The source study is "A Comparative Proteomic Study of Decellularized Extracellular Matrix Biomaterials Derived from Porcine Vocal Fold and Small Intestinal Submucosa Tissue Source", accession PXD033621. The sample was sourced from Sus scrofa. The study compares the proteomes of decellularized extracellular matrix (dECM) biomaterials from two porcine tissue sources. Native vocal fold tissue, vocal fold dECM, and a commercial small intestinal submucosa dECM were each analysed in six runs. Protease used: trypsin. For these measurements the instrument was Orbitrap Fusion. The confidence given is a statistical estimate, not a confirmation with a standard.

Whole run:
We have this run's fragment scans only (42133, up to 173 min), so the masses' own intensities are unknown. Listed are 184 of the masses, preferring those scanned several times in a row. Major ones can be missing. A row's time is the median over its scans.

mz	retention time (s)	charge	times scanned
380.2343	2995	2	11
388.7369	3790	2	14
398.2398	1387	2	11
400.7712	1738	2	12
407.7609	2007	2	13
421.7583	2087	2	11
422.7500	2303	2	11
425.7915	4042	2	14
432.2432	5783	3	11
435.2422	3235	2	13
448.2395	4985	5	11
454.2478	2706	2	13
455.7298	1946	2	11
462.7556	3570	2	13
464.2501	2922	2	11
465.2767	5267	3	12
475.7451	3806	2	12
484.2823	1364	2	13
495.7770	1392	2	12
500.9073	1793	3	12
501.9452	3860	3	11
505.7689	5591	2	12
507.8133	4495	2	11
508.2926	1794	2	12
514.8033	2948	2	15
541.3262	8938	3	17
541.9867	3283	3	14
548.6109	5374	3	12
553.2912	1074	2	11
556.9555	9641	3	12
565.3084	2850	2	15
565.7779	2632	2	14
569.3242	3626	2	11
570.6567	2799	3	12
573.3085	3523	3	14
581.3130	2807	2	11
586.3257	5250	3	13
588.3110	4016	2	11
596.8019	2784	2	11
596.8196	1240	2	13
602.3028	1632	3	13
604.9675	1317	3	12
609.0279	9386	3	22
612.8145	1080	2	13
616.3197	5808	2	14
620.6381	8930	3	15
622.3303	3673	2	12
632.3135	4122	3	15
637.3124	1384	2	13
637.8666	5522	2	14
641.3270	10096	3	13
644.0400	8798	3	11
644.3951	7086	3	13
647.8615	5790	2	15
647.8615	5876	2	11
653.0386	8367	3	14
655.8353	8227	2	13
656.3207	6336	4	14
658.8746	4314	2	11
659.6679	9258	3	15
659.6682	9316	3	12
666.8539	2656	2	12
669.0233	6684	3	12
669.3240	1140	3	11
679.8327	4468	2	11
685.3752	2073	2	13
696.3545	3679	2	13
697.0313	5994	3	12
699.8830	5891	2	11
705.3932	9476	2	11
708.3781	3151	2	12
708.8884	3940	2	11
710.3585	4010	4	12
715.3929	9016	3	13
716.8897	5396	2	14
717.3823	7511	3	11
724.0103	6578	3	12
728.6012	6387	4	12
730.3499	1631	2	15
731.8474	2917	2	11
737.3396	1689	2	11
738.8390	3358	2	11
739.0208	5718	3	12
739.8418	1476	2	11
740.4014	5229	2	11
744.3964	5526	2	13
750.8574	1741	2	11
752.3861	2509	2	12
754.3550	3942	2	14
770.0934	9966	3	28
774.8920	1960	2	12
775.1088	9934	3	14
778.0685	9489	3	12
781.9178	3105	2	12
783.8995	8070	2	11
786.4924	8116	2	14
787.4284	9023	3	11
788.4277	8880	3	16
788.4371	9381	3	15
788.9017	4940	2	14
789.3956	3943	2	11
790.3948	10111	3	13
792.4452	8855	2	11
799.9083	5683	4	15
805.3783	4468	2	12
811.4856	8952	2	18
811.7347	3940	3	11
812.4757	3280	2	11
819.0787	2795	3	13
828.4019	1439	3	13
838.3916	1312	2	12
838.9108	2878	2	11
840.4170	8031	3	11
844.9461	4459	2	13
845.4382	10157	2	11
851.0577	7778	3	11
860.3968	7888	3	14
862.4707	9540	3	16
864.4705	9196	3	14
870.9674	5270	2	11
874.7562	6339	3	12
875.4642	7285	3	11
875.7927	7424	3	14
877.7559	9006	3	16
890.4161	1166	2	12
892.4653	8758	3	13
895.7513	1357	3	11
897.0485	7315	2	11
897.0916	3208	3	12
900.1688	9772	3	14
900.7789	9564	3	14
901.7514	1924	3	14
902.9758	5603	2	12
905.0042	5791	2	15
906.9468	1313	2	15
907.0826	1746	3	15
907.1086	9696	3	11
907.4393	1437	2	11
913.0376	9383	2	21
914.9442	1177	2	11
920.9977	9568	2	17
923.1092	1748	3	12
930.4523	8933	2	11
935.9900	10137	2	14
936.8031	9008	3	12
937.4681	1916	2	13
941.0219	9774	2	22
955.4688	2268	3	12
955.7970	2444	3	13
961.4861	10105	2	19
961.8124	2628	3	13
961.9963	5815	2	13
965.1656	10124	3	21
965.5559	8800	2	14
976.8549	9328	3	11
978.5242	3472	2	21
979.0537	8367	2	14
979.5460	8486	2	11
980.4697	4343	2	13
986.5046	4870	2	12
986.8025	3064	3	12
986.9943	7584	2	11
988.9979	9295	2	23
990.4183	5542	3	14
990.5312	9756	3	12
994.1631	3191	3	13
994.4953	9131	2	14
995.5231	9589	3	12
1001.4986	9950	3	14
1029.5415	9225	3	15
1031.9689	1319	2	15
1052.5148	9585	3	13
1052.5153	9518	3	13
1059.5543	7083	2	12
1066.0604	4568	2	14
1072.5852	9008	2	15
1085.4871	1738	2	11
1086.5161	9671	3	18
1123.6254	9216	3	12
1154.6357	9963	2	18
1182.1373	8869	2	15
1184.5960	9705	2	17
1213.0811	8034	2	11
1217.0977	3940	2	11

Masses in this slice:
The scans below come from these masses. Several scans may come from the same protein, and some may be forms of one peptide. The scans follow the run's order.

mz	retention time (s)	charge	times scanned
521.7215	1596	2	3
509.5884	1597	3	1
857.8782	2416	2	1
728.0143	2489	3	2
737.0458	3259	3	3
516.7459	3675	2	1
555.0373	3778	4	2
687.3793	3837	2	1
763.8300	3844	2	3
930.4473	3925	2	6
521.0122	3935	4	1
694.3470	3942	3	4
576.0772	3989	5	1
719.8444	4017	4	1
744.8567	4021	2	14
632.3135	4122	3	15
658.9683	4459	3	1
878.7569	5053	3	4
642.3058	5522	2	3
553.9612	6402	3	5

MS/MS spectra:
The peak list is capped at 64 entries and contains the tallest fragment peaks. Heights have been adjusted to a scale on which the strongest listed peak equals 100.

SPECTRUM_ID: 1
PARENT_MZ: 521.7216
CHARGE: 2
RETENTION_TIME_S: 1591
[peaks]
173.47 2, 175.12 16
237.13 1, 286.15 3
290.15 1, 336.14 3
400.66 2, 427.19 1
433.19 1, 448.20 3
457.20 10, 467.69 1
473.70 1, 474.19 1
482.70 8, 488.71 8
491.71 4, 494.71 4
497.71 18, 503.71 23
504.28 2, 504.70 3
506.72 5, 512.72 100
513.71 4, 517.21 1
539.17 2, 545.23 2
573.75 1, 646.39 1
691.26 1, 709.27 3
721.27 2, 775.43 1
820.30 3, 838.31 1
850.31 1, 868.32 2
Plausible peptides:
* ELEEISER + a calcium ion in place of two protons (+37.947 Da) (site open): tentative, 45%
* ELEELSER with a calcium ion in place of two protons (+37.947 Da); the site is not settled: tentative, 45%
Peak annotations (top candidate):
175.12 y1
400.66 y6^2
457.20 y7^2
539.17 b4
868.32 b7
286.15 y2-H2O
448.20 y7-H2O^2
721.27 b6-H2O
850.31 b7-H2O
512.72 p-H2O^2

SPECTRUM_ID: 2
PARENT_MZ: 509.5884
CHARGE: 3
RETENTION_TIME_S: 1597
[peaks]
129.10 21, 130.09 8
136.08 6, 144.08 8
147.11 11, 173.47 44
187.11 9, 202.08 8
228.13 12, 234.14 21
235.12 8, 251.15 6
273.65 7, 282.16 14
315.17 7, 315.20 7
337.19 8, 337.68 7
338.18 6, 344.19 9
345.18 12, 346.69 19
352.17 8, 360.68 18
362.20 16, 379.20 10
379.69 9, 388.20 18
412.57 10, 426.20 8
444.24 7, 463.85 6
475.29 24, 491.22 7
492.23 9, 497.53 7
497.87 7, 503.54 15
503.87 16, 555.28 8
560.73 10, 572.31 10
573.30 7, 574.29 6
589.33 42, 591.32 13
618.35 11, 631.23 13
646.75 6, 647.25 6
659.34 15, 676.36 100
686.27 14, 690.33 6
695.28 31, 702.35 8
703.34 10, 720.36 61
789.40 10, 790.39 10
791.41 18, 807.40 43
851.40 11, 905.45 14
Plausible peptides:
* K[Carboxymethyl]KEFEMSNLQSK: tentative, 55%
* KK[Carboxymethyl]EFEMSNLQSK: speculative, 15%
Peak annotations (top candidate):
147.11 y1
234.14 y2
362.20 y3
475.29 y4
589.33 y5
676.36 y6
807.40 y7
315.20 b2
444.24 b3
591.32 b4
720.36 b5
360.68 b5^2
851.40 b6
426.20 b6^2
129.10 y1-H2O
130.09 y1-NH3
344.19 y3-H2O
345.18 y3-NH3
572.31 y5-NH3
659.34 y6-NH3
789.40 y7-H2O
573.30 b4-H2O
574.29 b4-NH3
702.35 b5-H2O
703.34 b5-NH3
352.17 b5-NH3^2
202.08 int(SN)
228.13 int(NL)
315.17 int(SNL)

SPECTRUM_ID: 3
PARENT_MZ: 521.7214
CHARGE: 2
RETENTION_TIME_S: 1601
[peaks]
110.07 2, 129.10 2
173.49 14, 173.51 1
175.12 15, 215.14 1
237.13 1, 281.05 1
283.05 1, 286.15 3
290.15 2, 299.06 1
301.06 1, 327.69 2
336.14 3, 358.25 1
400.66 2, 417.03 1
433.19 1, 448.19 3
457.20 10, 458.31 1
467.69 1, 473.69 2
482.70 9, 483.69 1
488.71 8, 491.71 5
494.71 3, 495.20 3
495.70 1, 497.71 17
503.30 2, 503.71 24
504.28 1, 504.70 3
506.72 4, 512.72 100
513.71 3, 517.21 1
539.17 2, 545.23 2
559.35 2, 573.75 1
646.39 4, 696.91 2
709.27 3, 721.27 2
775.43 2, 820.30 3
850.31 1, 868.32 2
Plausible peptides:
* ELEEISER, carrying a calcium ion in place of two protons (+37.947 Da) at an undetermined site: tentative, 45%
* ELEELSER + a calcium ion in place of two protons (+37.947 Da) (site open): tentative, 45%
Peak annotations (top candidate):
175.12 y1
504.28 y4
400.66 y6^2
457.20 y7^2
539.17 b4
868.32 b7
286.15 y2-H2O
448.19 y7-H2O^2
721.27 b6-H2O
850.31 b7-H2O
215.14 a2
512.72 p-H2O^2

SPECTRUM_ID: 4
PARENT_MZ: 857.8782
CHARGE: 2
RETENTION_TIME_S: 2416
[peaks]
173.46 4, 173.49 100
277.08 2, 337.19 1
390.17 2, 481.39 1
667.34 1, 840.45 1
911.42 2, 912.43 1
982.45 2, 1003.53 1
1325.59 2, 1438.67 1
Plausible peptides:
* M[Oxidation]EIDDLASNM[Oxidation]ETVSK: good, 90%
Peak annotations:
911.42 y8
982.45 y9
1325.59 y12
1438.67 y13
277.08 b2
390.17 b3

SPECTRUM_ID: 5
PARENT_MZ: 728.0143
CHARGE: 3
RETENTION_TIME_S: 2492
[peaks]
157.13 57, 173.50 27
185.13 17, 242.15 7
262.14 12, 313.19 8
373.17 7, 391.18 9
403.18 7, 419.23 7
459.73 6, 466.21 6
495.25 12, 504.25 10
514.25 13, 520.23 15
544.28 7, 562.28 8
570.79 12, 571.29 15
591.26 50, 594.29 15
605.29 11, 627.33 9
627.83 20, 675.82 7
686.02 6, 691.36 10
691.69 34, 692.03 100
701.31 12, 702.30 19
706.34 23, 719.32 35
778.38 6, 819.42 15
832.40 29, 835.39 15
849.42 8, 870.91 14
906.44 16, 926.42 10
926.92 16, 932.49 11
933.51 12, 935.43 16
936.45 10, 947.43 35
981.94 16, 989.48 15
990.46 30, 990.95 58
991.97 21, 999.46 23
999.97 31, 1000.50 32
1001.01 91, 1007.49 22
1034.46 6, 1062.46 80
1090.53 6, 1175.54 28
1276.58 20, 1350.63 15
Plausible peptides:
* ALQEAHQQTLDDLQAEEDK: firm, 99%
Peak annotations:
262.14 y2
391.18 y3
520.23 y4
591.26 y5
719.32 y6
832.40 y7
947.43 y8
1062.46 y9
1175.54 y10
1276.58 y11
835.39 y14^2
870.91 y15^2
935.43 y16^2
999.46 y17^2
185.13 b2
313.19 b3
778.38 b7
906.44 b8
1007.49 b9
504.25 b9^2
1350.63 b12
675.82 b12^2
373.17 y3-H2O
701.31 y6-H2O
702.30 y6-NH3
926.42 y16-H2O^2
926.92 y16-NH3^2
990.95 y17-NH3^2
989.48 b9-H2O
990.46 b9-NH3
157.13 a2
242.15 int(LQ)
466.21 int(QEAH)

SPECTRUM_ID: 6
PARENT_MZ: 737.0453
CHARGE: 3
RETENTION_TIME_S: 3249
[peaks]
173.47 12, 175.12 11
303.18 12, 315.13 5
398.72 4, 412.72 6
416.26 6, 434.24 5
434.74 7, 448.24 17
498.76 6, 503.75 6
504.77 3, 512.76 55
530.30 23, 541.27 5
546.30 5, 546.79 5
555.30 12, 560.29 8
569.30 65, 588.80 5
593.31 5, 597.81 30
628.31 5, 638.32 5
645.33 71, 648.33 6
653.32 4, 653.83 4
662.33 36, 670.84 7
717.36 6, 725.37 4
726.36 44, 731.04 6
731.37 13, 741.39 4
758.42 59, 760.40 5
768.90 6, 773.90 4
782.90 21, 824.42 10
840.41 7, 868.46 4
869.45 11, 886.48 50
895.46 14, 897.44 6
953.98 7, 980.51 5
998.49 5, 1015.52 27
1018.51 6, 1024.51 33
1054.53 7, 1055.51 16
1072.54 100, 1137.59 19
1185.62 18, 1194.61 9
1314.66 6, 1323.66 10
Plausible peptides:
* K[Carboxymethyl]KHADSVAELGEQIDNLQR: tentative, 40%
* KK[Carboxymethyl]HADSVAELGEQIDNLQR: speculative, 35%
Peak annotations (top candidate):
175.12 y1
303.18 y2
416.26 y3
530.30 y4
645.33 y5
758.42 y6
886.48 y7
1015.52 y8
1072.54 y9
1185.62 y10
593.31 y10^2
1314.66 y11
638.32 b5
824.42 b7
412.72 b7^2
895.46 b8
448.24 b8^2
1024.51 b9
512.76 b9^2
1137.59 b10
569.30 b10^2
1194.61 b11
597.81 b11^2
1323.66 b12
662.33 b12^2
726.36 b13^2
782.90 b14^2
840.41 b15^2
897.44 b16^2
953.98 b17^2
628.31 y5-NH3
741.39 y6-NH3
868.46 y7-H2O
869.45 y7-NH3
434.74 y7-H2O^2
998.49 y8-NH3
1054.53 y9-H2O
1055.51 y9-NH3
503.75 b9-H2O^2
560.29 b10-H2O^2
588.80 b11-H2O^2
653.32 b12-H2O^2
717.36 b13-H2O^2
773.90 b14-H2O^2
731.04 p-H2O^3
731.37 p-NH3^3
315.13 int(GEQ)
653.83 b12-H2O^2+i

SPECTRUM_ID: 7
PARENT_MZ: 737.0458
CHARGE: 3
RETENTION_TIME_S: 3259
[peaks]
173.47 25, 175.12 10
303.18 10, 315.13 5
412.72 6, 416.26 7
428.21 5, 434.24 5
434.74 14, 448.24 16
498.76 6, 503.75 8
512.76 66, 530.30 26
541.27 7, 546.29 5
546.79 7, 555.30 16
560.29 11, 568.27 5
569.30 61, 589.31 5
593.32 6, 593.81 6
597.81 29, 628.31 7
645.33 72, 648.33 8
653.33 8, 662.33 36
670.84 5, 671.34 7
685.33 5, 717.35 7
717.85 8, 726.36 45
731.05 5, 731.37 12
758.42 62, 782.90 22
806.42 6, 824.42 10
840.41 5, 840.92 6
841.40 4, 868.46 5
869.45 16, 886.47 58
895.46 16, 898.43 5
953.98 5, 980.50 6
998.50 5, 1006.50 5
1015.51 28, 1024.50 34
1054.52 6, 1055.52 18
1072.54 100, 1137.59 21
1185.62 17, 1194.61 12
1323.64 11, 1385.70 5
Plausible peptides:
* K[Carboxymethyl]KHADSVAELGEQIDNLQR: tentative, 40%
* KK[Carboxymethyl]HADSVAELGEQIDNLQR: speculative, 35%
Peak annotations (top candidate):
175.12 y1
303.18 y2
416.26 y3
530.30 y4
645.33 y5
758.42 y6
886.47 y7
1015.51 y8
1072.54 y9
1185.62 y10
593.32 y10^2
1385.70 y12
824.42 b7
412.72 b7^2
895.46 b8
448.24 b8^2
1024.50 b9
512.76 b9^2
1137.59 b10
569.30 b10^2
1194.61 b11
597.81 b11^2
1323.64 b12
662.33 b12^2
726.36 b13^2
782.90 b14^2
840.41 b15^2
953.98 b17^2
628.31 y5-NH3
868.46 y7-H2O
869.45 y7-NH3
434.74 y7-H2O^2
998.50 y8-NH3
1054.52 y9-H2O
1055.52 y9-NH3
806.42 b7-H2O
1006.50 b9-H2O
503.75 b9-H2O^2
560.29 b10-H2O^2
653.33 b12-H2O^2
717.35 b13-H2O^2
717.85 b13-NH3^2
731.05 p-H2O^3
731.37 p-NH3^3
315.13 int(GEQ)
428.21 int(LGEQ)
593.81 y10^2+i
840.92 b15^2+i

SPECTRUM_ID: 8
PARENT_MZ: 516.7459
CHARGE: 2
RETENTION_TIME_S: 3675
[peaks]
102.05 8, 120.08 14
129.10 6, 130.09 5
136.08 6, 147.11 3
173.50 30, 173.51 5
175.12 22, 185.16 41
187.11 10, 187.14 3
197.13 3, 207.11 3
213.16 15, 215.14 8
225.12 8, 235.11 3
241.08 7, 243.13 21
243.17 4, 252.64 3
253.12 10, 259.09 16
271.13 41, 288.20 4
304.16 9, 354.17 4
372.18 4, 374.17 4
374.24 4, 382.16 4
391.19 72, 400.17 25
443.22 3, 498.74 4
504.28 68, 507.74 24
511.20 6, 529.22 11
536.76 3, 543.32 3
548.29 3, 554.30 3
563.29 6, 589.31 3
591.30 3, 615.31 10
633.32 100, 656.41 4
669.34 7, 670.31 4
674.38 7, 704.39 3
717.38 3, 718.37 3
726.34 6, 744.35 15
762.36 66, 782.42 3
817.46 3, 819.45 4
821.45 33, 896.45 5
Plausible peptides:
* [Formyl]-ELEEISER: tentative, 40%
* [Formyl]-ELEELSER: tentative, 40%
Peak annotations (top candidate):
175.12 y1
304.16 y2
391.19 y3
504.28 y4
252.64 y4^2
633.32 y5
762.36 y6
271.13 b2
400.17 b3
529.22 b4
374.17 y3-NH3
615.31 y5-H2O
744.35 y6-H2O
253.12 b2-H2O
382.16 b3-H2O
511.20 b4-H2O
243.13 a2
372.18 a3
507.74 p-H2O^2
241.08 int(EE-H2O)
259.09 int(EE)
102.05 imm E

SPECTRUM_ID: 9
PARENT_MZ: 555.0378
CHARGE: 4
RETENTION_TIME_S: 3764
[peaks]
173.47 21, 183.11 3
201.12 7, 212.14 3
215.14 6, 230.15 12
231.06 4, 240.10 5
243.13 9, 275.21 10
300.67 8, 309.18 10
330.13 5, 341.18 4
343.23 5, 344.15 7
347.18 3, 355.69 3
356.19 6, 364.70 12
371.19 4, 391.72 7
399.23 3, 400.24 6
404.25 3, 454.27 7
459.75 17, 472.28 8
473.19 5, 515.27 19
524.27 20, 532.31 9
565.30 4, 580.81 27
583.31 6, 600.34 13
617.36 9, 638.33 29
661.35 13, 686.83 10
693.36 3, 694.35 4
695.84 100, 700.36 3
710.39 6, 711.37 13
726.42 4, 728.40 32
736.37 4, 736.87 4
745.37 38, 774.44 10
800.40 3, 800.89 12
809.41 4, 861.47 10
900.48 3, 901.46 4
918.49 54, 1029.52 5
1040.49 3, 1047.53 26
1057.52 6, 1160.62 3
Plausible peptides:
* TKLEQQVDDLEGSLEQEKK: firm, 99%
Peak annotations:
275.21 y2
404.25 y3
532.31 y4
661.35 y5
774.44 y6
861.47 y7
918.49 y8
459.75 y8^2
1047.53 y9
524.27 y9^2
1160.62 y10
580.81 y10^2
638.33 y11^2
695.84 y12^2
745.37 y13^2
809.41 y14^2
230.15 b2
343.23 b3
472.28 b4
600.34 b5
300.67 b5^2
728.40 b6
364.70 b6^2
1057.52 b9
900.48 y8-H2O
901.46 y8-NH3
1029.52 y9-H2O
515.27 y9-H2O^2
686.83 y12-H2O^2
736.37 y13-H2O^2
800.40 y14-H2O^2
800.89 y14-NH3^2
212.14 b2-H2O
454.27 b4-H2O
583.31 b5-NH3
710.39 b6-H2O
711.37 b6-NH3
355.69 b6-H2O^2
356.19 b6-NH3^2
1040.49 b9-NH3
183.11 int(SL-H2O)
201.12 int(SL)
215.14 int(LE-CO)
231.06 int(DD)
243.13 int(LE)
330.13 int(VDD)
344.15 int(DDL)
371.19 int(LEQ)
473.19 int(DDLE)
736.87 y13-H2O^2+i

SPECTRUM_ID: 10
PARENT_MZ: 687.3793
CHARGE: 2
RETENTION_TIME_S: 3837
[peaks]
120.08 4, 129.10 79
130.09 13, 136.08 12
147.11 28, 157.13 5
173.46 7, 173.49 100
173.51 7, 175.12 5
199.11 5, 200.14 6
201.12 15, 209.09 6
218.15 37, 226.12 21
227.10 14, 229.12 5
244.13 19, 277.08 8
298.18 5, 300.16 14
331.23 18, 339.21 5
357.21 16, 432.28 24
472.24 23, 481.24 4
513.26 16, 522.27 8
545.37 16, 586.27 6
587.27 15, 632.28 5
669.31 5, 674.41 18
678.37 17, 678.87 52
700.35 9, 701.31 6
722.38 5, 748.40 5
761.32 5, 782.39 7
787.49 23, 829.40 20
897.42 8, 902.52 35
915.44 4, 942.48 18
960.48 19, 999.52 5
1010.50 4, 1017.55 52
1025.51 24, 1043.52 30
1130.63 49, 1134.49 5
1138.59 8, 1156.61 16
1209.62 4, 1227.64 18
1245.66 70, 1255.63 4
Plausible peptides:
* KDIDDLELTLAK: firm, 99%
Peak annotations:
147.11 y1
218.15 y2
331.23 y3
432.28 y4
545.37 y5
674.41 y6
787.49 y7
902.52 y8
1017.55 y9
1130.63 y10
1245.66 y11
244.13 b2
357.21 b3
472.24 b4
587.27 b5
700.35 b6
829.40 b7
942.48 b8
1043.52 b9
522.27 b9^2
1156.61 b10
1227.64 b11
129.10 y1-H2O
130.09 y1-NH3
200.14 y2-H2O
201.12 y2-NH3
226.12 b2-H2O
227.10 b2-NH3
339.21 b3-H2O
1025.51 b9-H2O
513.26 b9-H2O^2
1138.59 b10-H2O
678.37 p-H2O^2
678.87 p-NH3^2
229.12 int(DI)

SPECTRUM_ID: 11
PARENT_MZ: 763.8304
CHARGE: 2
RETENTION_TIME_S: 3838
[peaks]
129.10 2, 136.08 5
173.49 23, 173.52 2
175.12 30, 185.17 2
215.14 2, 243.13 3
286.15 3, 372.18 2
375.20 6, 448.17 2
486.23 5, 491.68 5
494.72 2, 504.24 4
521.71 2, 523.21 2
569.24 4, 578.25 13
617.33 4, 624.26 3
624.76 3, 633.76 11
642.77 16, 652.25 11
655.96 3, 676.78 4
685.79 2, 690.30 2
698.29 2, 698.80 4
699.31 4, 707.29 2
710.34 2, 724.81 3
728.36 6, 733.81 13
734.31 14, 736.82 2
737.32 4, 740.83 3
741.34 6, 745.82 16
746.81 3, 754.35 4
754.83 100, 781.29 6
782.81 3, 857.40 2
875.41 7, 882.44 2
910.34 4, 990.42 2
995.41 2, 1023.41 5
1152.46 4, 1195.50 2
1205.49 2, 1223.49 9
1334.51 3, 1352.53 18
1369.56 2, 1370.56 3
Plausible peptides: no confident match

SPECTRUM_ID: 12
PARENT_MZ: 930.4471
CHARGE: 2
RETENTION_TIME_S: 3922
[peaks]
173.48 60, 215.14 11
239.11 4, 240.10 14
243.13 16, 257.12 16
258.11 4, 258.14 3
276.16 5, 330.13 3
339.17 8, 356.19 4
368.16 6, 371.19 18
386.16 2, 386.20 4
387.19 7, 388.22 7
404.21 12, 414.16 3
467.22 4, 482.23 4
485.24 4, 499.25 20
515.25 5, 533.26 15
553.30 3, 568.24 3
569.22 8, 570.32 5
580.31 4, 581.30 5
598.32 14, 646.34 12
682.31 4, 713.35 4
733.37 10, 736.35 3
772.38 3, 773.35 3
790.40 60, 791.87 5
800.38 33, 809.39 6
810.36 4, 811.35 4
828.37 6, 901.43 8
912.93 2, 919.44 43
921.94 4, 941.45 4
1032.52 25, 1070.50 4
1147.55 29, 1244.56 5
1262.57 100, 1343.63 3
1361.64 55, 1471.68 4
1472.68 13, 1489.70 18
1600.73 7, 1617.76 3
Plausible peptides:
* LEQQVDDLEGSLEQEK: firm, 99%
Peak annotations:
276.16 y2
404.21 y3
533.26 y4
646.34 y5
733.37 y6
790.40 y7
919.44 y8
1032.52 y9
1147.55 y10
1262.57 y11
1361.64 y12
1489.70 y13
1617.76 y14
809.39 y14^2
243.13 b2
371.19 b3
499.25 b4
598.32 b5
713.35 b6
828.37 b7
941.45 b8
1070.50 b9
258.14 y2-H2O
386.20 y3-H2O
387.19 y3-NH3
515.25 y4-H2O
772.38 y7-H2O
901.43 y8-H2O
1244.56 y11-H2O
1343.63 y12-H2O
1471.68 y13-H2O
1472.68 y13-NH3
736.35 y13-H2O^2
1600.73 y14-NH3
800.38 y14-H2O^2
482.23 b4-NH3
580.31 b5-H2O
581.30 b5-NH3
810.36 b7-H2O
811.35 b7-NH3
215.14 a2
570.32 a5
921.94 p-NH3^2
240.10 int(EQ-H2O)
257.12 int(QQ)
258.11 int(EQ)
330.13 int(VDD)
356.19 int(QQV)
485.24 int(EQQV)

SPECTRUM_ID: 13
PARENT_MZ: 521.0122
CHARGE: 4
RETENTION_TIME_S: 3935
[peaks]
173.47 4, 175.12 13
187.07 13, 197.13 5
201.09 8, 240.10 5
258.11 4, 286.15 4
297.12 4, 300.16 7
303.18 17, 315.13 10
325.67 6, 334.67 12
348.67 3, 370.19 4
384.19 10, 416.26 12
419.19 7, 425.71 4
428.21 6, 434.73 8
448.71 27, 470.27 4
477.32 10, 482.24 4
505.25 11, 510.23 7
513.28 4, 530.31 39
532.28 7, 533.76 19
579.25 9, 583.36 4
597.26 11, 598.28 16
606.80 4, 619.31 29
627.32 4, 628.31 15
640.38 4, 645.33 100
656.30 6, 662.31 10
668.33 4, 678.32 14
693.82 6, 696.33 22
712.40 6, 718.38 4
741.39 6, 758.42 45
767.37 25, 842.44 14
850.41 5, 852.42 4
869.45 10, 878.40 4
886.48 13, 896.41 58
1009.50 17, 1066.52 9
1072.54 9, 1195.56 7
Plausible peptides:
* K[Carboxymethyl]HADSVAELGEQIDNLQR: fair, 70%
Peak annotations:
175.12 y1
303.18 y2
416.26 y3
530.31 y4
645.33 y5
758.42 y6
886.48 y7
1072.54 y9
510.23 b4
597.26 b5
696.33 b6
348.67 b6^2
767.37 b7
384.19 b7^2
896.41 b8
448.71 b8^2
1009.50 b9
505.25 b9^2
1066.52 b10
533.76 b10^2
1195.56 b11
598.28 b11^2
662.31 b12^2
286.15 y2-NH3
513.28 y4-NH3
627.32 y5-H2O
628.31 y5-NH3
741.39 y6-NH3
869.45 y7-NH3
579.25 b5-H2O
678.32 b6-H2O
878.40 b8-H2O
187.07 int(AD)
201.09 int(AE)
240.10 int(EQ-H2O)
258.11 int(EQ)
297.12 int(GEQ-H2O)
300.16 int(VAE)
315.13 int(GEQ)
428.21 int(LGEQ)

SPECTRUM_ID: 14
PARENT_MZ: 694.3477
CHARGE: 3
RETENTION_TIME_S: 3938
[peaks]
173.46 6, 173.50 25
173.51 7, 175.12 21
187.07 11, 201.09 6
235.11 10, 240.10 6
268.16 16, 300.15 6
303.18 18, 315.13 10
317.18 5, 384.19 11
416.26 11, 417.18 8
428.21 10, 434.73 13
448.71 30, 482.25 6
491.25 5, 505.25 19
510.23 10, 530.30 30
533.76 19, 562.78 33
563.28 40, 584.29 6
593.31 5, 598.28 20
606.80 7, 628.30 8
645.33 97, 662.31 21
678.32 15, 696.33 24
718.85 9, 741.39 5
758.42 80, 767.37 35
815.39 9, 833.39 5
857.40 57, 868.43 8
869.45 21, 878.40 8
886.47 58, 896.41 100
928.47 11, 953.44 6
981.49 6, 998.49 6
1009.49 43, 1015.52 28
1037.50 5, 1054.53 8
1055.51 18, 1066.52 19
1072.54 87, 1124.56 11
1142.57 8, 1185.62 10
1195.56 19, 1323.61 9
Plausible peptides:
* K[Carboxymethyl]HADSVAELGEQIDNLQR: fair, 70%
Peak annotations:
175.12 y1
303.18 y2
416.26 y3
530.30 y4
645.33 y5
758.42 y6
886.47 y7
1015.52 y8
1072.54 y9
1185.62 y10
593.31 y10^2
510.23 b4
696.33 b6
767.37 b7
384.19 b7^2
896.41 b8
448.71 b8^2
1009.49 b9
505.25 b9^2
1066.52 b10
533.76 b10^2
1195.56 b11
598.28 b11^2
1323.61 b12
662.31 b12^2
718.85 b13^2
833.39 b15^2
628.30 y5-NH3
741.39 y6-NH3
869.45 y7-NH3
434.73 y7-H2O^2
998.49 y8-NH3
1054.53 y9-H2O
1055.51 y9-NH3
678.32 b6-H2O
878.40 b8-H2O
981.49 a9
187.07 int(AD)
201.09 int(AE)
300.15 int(VAE)
315.13 int(GEQ)
428.21 int(LGEQ)

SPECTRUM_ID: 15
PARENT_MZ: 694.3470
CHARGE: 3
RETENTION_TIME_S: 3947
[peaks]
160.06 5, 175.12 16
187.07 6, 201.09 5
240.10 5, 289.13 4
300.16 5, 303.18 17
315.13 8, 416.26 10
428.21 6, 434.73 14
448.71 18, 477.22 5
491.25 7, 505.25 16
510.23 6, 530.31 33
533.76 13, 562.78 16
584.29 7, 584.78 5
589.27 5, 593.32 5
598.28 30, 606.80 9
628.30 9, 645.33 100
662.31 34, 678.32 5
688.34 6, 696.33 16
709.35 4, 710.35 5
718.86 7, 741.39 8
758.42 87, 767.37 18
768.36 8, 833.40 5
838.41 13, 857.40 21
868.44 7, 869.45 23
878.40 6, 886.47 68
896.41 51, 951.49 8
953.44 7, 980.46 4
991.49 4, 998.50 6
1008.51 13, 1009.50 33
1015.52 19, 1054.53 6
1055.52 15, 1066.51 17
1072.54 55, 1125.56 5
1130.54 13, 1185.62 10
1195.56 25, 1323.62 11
Plausible peptides:
* K[Carboxymethyl]HADSVAELGEQIDNLQR: fair, 70%
Peak annotations:
175.12 y1
303.18 y2
416.26 y3
530.31 y4
645.33 y5
758.42 y6
886.47 y7
1015.52 y8
1072.54 y9
1185.62 y10
593.32 y10^2
510.23 b4
696.33 b6
767.37 b7
896.41 b8
448.71 b8^2
1009.50 b9
505.25 b9^2
1066.51 b10
533.76 b10^2
1195.56 b11
598.28 b11^2
1323.62 b12
662.31 b12^2
718.86 b13^2
833.40 b15^2
628.30 y5-NH3
741.39 y6-NH3
869.45 y7-NH3
434.73 y7-H2O^2
1054.53 y9-H2O
1055.52 y9-NH3
678.32 b6-H2O
878.40 b8-H2O
991.49 b9-H2O
589.27 b11-H2O^2
710.35 b13-NH3^2
688.34 p-H2O^3
187.07 int(AD)
201.09 int(AE)
300.16 int(VAE)
315.13 int(GEQ)
428.21 int(LGEQ)

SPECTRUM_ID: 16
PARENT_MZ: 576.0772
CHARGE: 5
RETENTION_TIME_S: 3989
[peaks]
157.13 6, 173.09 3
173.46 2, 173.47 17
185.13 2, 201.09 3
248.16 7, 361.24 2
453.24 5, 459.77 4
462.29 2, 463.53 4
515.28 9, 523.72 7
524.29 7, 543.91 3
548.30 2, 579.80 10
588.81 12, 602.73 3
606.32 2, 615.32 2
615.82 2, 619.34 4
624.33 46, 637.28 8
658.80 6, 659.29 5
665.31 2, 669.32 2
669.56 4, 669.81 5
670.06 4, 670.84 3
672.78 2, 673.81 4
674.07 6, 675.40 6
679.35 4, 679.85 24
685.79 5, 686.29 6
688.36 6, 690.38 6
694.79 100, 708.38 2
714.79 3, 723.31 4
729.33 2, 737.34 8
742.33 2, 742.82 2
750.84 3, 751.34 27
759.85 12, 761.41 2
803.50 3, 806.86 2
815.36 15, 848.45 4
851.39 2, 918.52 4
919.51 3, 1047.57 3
Plausible peptides:
* ALQEAHQQTLDDLQAEEDKVNTLTK and a calcium ion in place of two protons (+37.947 Da), position not fixed by the fragments: good, 90%
Peak annotations:
248.16 y2
361.24 y3
462.29 y4
675.40 y6
803.50 y7
918.52 y8
459.77 y8^2
1047.57 y9
524.29 y9^2
588.81 y10^2
624.33 y11^2
688.36 y12^2
185.13 b2
637.28 b11^2
694.79 b12^2
751.34 b13^2
815.36 b14^2
515.28 y9-H2O^2
579.80 y10-H2O^2
615.32 y11-H2O^2
615.82 y11-NH3^2
679.35 y12-H2O^2
679.85 y12-NH3^2
685.79 b12-H2O^2
742.33 b13-H2O^2
742.82 b13-NH3^2
806.86 b14-NH3^2
157.13 a2
173.09 int(AE-CO)
201.09 int(AE)
686.29 b12-H2O^2+i

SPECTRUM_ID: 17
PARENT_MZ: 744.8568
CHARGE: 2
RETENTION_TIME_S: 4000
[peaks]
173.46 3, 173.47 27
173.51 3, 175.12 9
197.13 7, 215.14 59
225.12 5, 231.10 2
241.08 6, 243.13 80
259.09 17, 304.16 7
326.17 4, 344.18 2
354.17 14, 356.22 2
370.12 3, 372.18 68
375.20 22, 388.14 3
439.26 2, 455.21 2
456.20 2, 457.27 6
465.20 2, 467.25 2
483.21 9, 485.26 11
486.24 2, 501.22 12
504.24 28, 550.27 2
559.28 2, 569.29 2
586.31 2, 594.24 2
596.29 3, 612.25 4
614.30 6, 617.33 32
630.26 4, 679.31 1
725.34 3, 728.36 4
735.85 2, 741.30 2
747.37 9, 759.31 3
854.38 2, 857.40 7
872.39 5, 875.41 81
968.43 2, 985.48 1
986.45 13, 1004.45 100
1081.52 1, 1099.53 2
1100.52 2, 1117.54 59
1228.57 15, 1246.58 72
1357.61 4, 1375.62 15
Plausible peptides:
* IEELEEEIEAER: tentative, 50%
* IEELEEELEAER: tentative, 50%
Peak annotations (top candidate):
175.12 y1
304.16 y2
375.20 y3
504.24 y4
617.33 y5
875.41 y7
1004.45 y8
1117.54 y9
559.28 y9^2
1246.58 y10
1375.62 y11
243.13 b2
372.18 b3
485.26 b4
614.30 b5
872.39 b7
985.48 b8
728.36 y6-H2O
857.40 y7-H2O
986.45 y8-H2O
1099.53 y9-H2O
1100.52 y9-NH3
550.27 y9-H2O^2
1228.57 y10-H2O
1357.61 y11-H2O
679.31 y11-H2O^2
225.12 b2-H2O
354.17 b3-H2O
467.25 b4-H2O
596.29 b5-H2O
725.34 b6-H2O
854.38 b7-H2O
215.14 a2
344.18 a3
457.27 a4
586.31 a5
735.85 p-H2O^2
231.10 int(EE-CO)
241.08 int(EE-H2O)
259.09 int(EE)
370.12 int(EEE-H2O)
388.14 int(EEE)
501.22 int(EELE)

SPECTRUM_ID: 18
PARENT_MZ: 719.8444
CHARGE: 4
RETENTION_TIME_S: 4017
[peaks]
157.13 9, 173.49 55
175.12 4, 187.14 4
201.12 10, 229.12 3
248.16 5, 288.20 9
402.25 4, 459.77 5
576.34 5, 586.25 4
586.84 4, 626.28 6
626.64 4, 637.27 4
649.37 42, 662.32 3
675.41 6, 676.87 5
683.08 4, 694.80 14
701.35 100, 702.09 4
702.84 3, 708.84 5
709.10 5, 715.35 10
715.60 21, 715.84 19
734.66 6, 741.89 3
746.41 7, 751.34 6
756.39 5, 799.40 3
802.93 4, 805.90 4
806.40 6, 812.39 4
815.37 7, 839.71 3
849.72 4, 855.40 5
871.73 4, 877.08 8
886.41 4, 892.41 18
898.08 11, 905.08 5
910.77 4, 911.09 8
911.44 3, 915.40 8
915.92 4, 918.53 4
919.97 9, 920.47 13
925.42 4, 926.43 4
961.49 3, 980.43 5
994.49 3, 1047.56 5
Same neutral mass as scan 16, in a different charge state and at about the same time. A modification may sit on another residue here, which would move the fragments between the two sites. Recurring here: scan 16's b12^2, b13^2, b14^2, y2, y6, y8, y8^2 and y9.
Plausible peptides:
* ALQEAHQQTLDDLQAEEDKVNTLTK + a calcium ion in place of two protons (+37.947 Da) (site open): good, 90%
Peak annotations:
248.16 y2
576.34 y5
675.41 y6
402.25 y7^2
918.53 y8
459.77 y8^2
1047.56 y9
812.39 y21^3
855.40 y22^3
898.08 y23^3
702.09 y24^4
637.27 b11^2
694.80 b12^2
751.34 b13^2
815.37 b14^2
915.40 b16^2
734.66 b19^3
877.08 b23^3
910.77 b24^3
926.43 y16-H2O^2
157.13 a2
715.35 p-H2O^4
715.60 p-NH3^4
715.84 p-NH3^4+i

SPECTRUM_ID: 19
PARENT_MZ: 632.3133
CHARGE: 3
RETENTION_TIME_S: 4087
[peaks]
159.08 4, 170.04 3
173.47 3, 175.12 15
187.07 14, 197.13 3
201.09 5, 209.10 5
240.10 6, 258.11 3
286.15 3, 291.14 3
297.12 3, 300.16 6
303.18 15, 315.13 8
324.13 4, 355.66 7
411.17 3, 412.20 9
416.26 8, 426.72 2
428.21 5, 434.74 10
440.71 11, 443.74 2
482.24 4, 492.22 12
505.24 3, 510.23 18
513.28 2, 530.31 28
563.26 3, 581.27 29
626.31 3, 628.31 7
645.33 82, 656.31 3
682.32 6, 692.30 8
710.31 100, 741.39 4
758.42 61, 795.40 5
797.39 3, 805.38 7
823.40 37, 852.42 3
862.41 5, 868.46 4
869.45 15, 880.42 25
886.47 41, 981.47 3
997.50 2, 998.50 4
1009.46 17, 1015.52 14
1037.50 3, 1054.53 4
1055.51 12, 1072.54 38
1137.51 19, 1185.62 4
Plausible peptides:
* HADSVAELGEQIDNLQR: firm, 99%
Peak annotations:
175.12 y1
303.18 y2
416.26 y3
530.31 y4
645.33 y5
758.42 y6
886.47 y7
443.74 y7^2
1015.52 y8
1072.54 y9
1185.62 y10
209.10 b2
324.13 b3
411.17 b4
510.23 b5
581.27 b6
291.14 b6^2
710.31 b7
355.66 b7^2
823.40 b8
412.20 b8^2
880.42 b9
440.71 b9^2
1009.46 b10
505.24 b10^2
1137.51 b11
286.15 y2-NH3
513.28 y4-NH3
628.31 y5-NH3
741.39 y6-NH3
868.46 y7-H2O
869.45 y7-NH3
434.74 y7-H2O^2
997.50 y8-H2O
998.50 y8-NH3
1054.53 y9-H2O
1055.51 y9-NH3
492.22 b5-H2O
563.26 b6-H2O
692.30 b7-H2O
805.38 b8-H2O
862.41 b9-H2O
482.24 a5
682.32 a7
795.40 a8
852.42 a9
981.47 a10
626.31 p-H2O^3
159.08 int(AD-CO)
187.07 int(AD)
201.09 int(AE)
240.10 int(EQ-H2O)
258.11 int(EQ)
297.12 int(GEQ-H2O)
300.16 int(VAE)
315.13 int(GEQ)
428.21 int(LGEQ)

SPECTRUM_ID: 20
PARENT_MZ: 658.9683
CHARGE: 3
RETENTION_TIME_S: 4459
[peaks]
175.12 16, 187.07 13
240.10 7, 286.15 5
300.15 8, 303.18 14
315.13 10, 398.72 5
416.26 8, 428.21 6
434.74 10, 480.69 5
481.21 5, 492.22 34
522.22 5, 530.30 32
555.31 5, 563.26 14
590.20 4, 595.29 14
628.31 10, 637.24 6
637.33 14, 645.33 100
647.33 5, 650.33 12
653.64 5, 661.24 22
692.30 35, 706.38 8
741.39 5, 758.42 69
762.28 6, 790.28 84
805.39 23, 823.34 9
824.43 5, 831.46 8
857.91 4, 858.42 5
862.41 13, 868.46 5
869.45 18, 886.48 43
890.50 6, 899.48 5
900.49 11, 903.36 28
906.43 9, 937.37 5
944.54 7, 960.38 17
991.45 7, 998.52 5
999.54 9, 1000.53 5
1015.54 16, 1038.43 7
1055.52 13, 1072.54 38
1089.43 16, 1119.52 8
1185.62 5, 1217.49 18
Relative to scan 19, the neutral mass is about 79.96 Da heavier. The peaks in common include that scan's y2, y3, y4, y5, y6, y7, y9 and y10. Shifted by that mass: that scan's b5 to 590.20, b6 to 661.24, b7 to 790.28, b8 to 903.36, b9 to 960.38.
Plausible peptides:
* HADS[Phospho]VAELGEQIDNLQR: good, 90%
Peak annotations:
175.12 y1
303.18 y2
416.26 y3
530.30 y4
645.33 y5
758.42 y6
886.48 y7
1072.54 y9
1185.62 y10
590.20 b5
661.24 b6
790.28 b7
903.36 b8
960.38 b9
480.69 b9^2
1089.43 b10
1217.49 b11
286.15 y2-NH3
628.31 y5-NH3
741.39 y6-NH3
868.46 y7-H2O
869.45 y7-NH3
434.74 y7-H2O^2
1055.52 y9-NH3
492.22 b5-H3PO4
563.26 b6-H3PO4
692.30 b7-H3PO4
805.39 b8-H3PO4
862.41 b9-H3PO4
991.45 b10-H3PO4
1119.52 b11-H3PO4
762.28 a7
187.07 int(AD)
300.15 int(VAE)
315.13 int(GEQ)
428.21 int(LGEQ)

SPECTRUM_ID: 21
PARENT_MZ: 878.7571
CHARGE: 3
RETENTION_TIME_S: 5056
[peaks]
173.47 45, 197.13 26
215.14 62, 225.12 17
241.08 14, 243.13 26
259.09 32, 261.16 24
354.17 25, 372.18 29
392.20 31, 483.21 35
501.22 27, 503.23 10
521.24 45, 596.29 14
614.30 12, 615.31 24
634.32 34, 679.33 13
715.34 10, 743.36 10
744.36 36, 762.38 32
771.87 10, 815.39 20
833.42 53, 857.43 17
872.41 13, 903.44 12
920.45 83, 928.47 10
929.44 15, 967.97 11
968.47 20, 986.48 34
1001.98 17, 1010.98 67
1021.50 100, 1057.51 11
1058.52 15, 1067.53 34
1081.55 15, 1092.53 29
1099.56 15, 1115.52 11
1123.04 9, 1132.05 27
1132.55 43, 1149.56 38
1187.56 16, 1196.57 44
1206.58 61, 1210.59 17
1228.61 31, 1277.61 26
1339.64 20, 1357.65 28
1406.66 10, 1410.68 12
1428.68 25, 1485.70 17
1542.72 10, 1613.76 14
Plausible peptides:
* ELEEISERLEEAGGATSAQIEMNK: firm, 99%
Peak annotations:
261.16 y2
392.20 y3
521.24 y4
634.32 y5
762.38 y6
833.42 y7
920.45 y8
1021.50 y9
1092.53 y10
1149.56 y11
1206.58 y12
1277.61 y13
1406.66 y14
1010.98 y19^2
1067.53 y20^2
1132.05 y21^2
1196.57 y22^2
243.13 b2
372.18 b3
501.22 b4
614.30 b5
986.48 b8
1099.56 b9
1228.61 b10
1357.65 b11
679.33 b11^2
1428.68 b12
1485.70 b13
743.36 b13^2
1542.72 b14
771.87 b14^2
1613.76 b15
1057.51 b20^2
1187.56 b22^2
503.23 y4-H2O
1001.98 y19-H2O^2
1058.52 y20-H2O^2
1123.04 y21-H2O^2
225.12 b2-H2O
354.17 b3-H2O
483.21 b4-H2O
596.29 b5-H2O
968.47 b8-H2O
1081.55 b9-H2O
1210.59 b10-H2O
1339.64 b11-H2O
1410.68 b12-H2O
215.14 a2
241.08 int(EE-H2O)
259.09 int(EE)
1132.55 y21^2+i

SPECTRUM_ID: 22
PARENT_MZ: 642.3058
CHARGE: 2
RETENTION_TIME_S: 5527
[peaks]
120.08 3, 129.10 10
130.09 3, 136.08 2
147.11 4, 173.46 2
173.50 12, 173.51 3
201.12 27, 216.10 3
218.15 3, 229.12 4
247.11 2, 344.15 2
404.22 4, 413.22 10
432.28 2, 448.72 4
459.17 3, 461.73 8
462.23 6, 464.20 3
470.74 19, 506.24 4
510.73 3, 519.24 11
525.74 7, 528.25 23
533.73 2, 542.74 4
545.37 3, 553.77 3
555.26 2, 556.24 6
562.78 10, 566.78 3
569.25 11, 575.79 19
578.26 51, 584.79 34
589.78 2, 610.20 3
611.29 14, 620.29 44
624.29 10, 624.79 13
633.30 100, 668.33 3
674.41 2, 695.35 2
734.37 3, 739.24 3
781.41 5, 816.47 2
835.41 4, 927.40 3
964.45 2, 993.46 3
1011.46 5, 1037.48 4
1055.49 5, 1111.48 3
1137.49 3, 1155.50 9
Plausible peptides: none found

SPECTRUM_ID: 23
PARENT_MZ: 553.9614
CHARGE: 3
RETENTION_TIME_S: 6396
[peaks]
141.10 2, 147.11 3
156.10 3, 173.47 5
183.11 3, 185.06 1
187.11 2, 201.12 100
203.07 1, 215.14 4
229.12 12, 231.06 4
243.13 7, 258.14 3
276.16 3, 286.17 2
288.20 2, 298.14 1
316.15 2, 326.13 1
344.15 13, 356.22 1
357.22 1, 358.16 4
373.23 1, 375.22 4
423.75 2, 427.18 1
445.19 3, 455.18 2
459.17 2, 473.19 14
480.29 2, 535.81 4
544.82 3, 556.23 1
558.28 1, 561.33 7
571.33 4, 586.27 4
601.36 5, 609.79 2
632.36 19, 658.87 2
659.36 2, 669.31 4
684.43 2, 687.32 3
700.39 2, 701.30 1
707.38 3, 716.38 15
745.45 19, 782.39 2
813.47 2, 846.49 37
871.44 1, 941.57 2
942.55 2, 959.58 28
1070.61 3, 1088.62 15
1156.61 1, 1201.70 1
Plausible peptides:
* DIDDLELTLAK[Carboxymethyl]VEK: fair, 75%
Peak annotations:
147.11 y1
276.16 y2
375.22 y3
561.33 y4
632.36 y5
745.45 y6
373.23 y6^2
846.49 y7
423.75 y7^2
959.58 y8
480.29 y8^2
1088.62 y9
544.82 y9^2
1201.70 y10
601.36 y10^2
658.87 y11^2
716.38 y12^2
229.12 b2
344.15 b3
459.17 b4
701.30 b6
258.14 y2-H2O
357.22 y3-H2O
941.57 y8-H2O
942.55 y8-NH3
1070.61 y9-H2O
535.81 y9-H2O^2
707.38 y12-H2O^2
326.13 b3-H2O
201.12 a2
316.15 a3
203.07 int(DD-CO)
215.14 int(LT)
231.06 int(DD)
243.13 int(LE)
356.22 int(LEL)
358.16 int(DLE)
473.19 int(DDLE)

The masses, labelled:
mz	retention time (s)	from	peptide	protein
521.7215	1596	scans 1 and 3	ELEEISER and a calcium ion in place of two protons (+37.947 Da), position not fixed by the fragments (I or L uncertain)	MYH1 (or a close relative)
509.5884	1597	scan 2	K[Carboxymethyl]KEFEMSNLQSK (uncertain)	MYH1 (or a close relative), if the peptide is right
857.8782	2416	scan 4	M[Oxidation]EIDDLASNM[Oxidation]ETVSK	MYH1 (or a close relative)
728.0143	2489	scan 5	ALQEAHQQTLDDLQAEEDK	MYH1 (or a close relative)
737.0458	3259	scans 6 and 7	K[Carboxymethyl]KHADSVAELGEQIDNLQR (only a guess)	MYH1 (or a close relative), if the peptide is right
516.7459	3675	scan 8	[Formyl]-ELEEISER (I or L uncertain)	MYH1 (or a close relative)
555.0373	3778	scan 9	TKLEQQVDDLEGSLEQEKK	MYH1 (or a close relative)
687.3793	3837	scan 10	KDIDDLELTLAK	MYH1 (or a close relative)
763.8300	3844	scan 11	no label	-
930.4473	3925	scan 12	LEQQVDDLEGSLEQEK	MYH1 (or a close relative)
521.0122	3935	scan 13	K[Carboxymethyl]HADSVAELGEQIDNLQR (uncertain)	MYH1 (or a close relative), if the peptide is right
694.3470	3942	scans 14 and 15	K[Carboxymethyl]HADSVAELGEQIDNLQR (uncertain)	MYH1 (or a close relative), if the peptide is right
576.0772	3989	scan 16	ALQEAHQQTLDDLQAEEDKVNTLTK plus a calcium ion in place of two protons (+37.947 Da), site not determined	MYH1 (or a close relative)
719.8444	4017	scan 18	ALQEAHQQTLDDLQAEEDKVNTLTK and a calcium ion in place of two protons (+37.947 Da), position not fixed by the fragments	MYH1 (or a close relative)
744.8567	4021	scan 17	IEELEEEIEAER (I or L uncertain)	MYH1 (or a close relative)
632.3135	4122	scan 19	HADSVAELGEQIDNLQR	MYH1 (or a close relative)
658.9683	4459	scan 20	HADS[Phospho]VAELGEQIDNLQR	MYH1 (or a close relative)
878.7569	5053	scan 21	ELEEISERLEEAGGATSAQIEMNK	MYH1 (or a close relative)
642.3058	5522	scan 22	no label	-
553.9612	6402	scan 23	DIDDLELTLAK[Carboxymethyl]VEK (uncertain)	MYH1 (or a close relative), if the peptide is right

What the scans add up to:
- Scans 1, 3, 4, 5, 8, 9, 10, 12, 16, 17, 18, 19, 20 and 21: 10 peptides of Myosin-1 (MYH1, Q9TV61). These scans cover residues 956-967, 1002-1026, 1029-1047, 1119-1130, 1146-1169, 1200-1216 and 1230-1244 of its 1939 residues. Each could also come from a close relative. Scans 2, 6, 7, 13, 14, 15 and 23 may belong here too.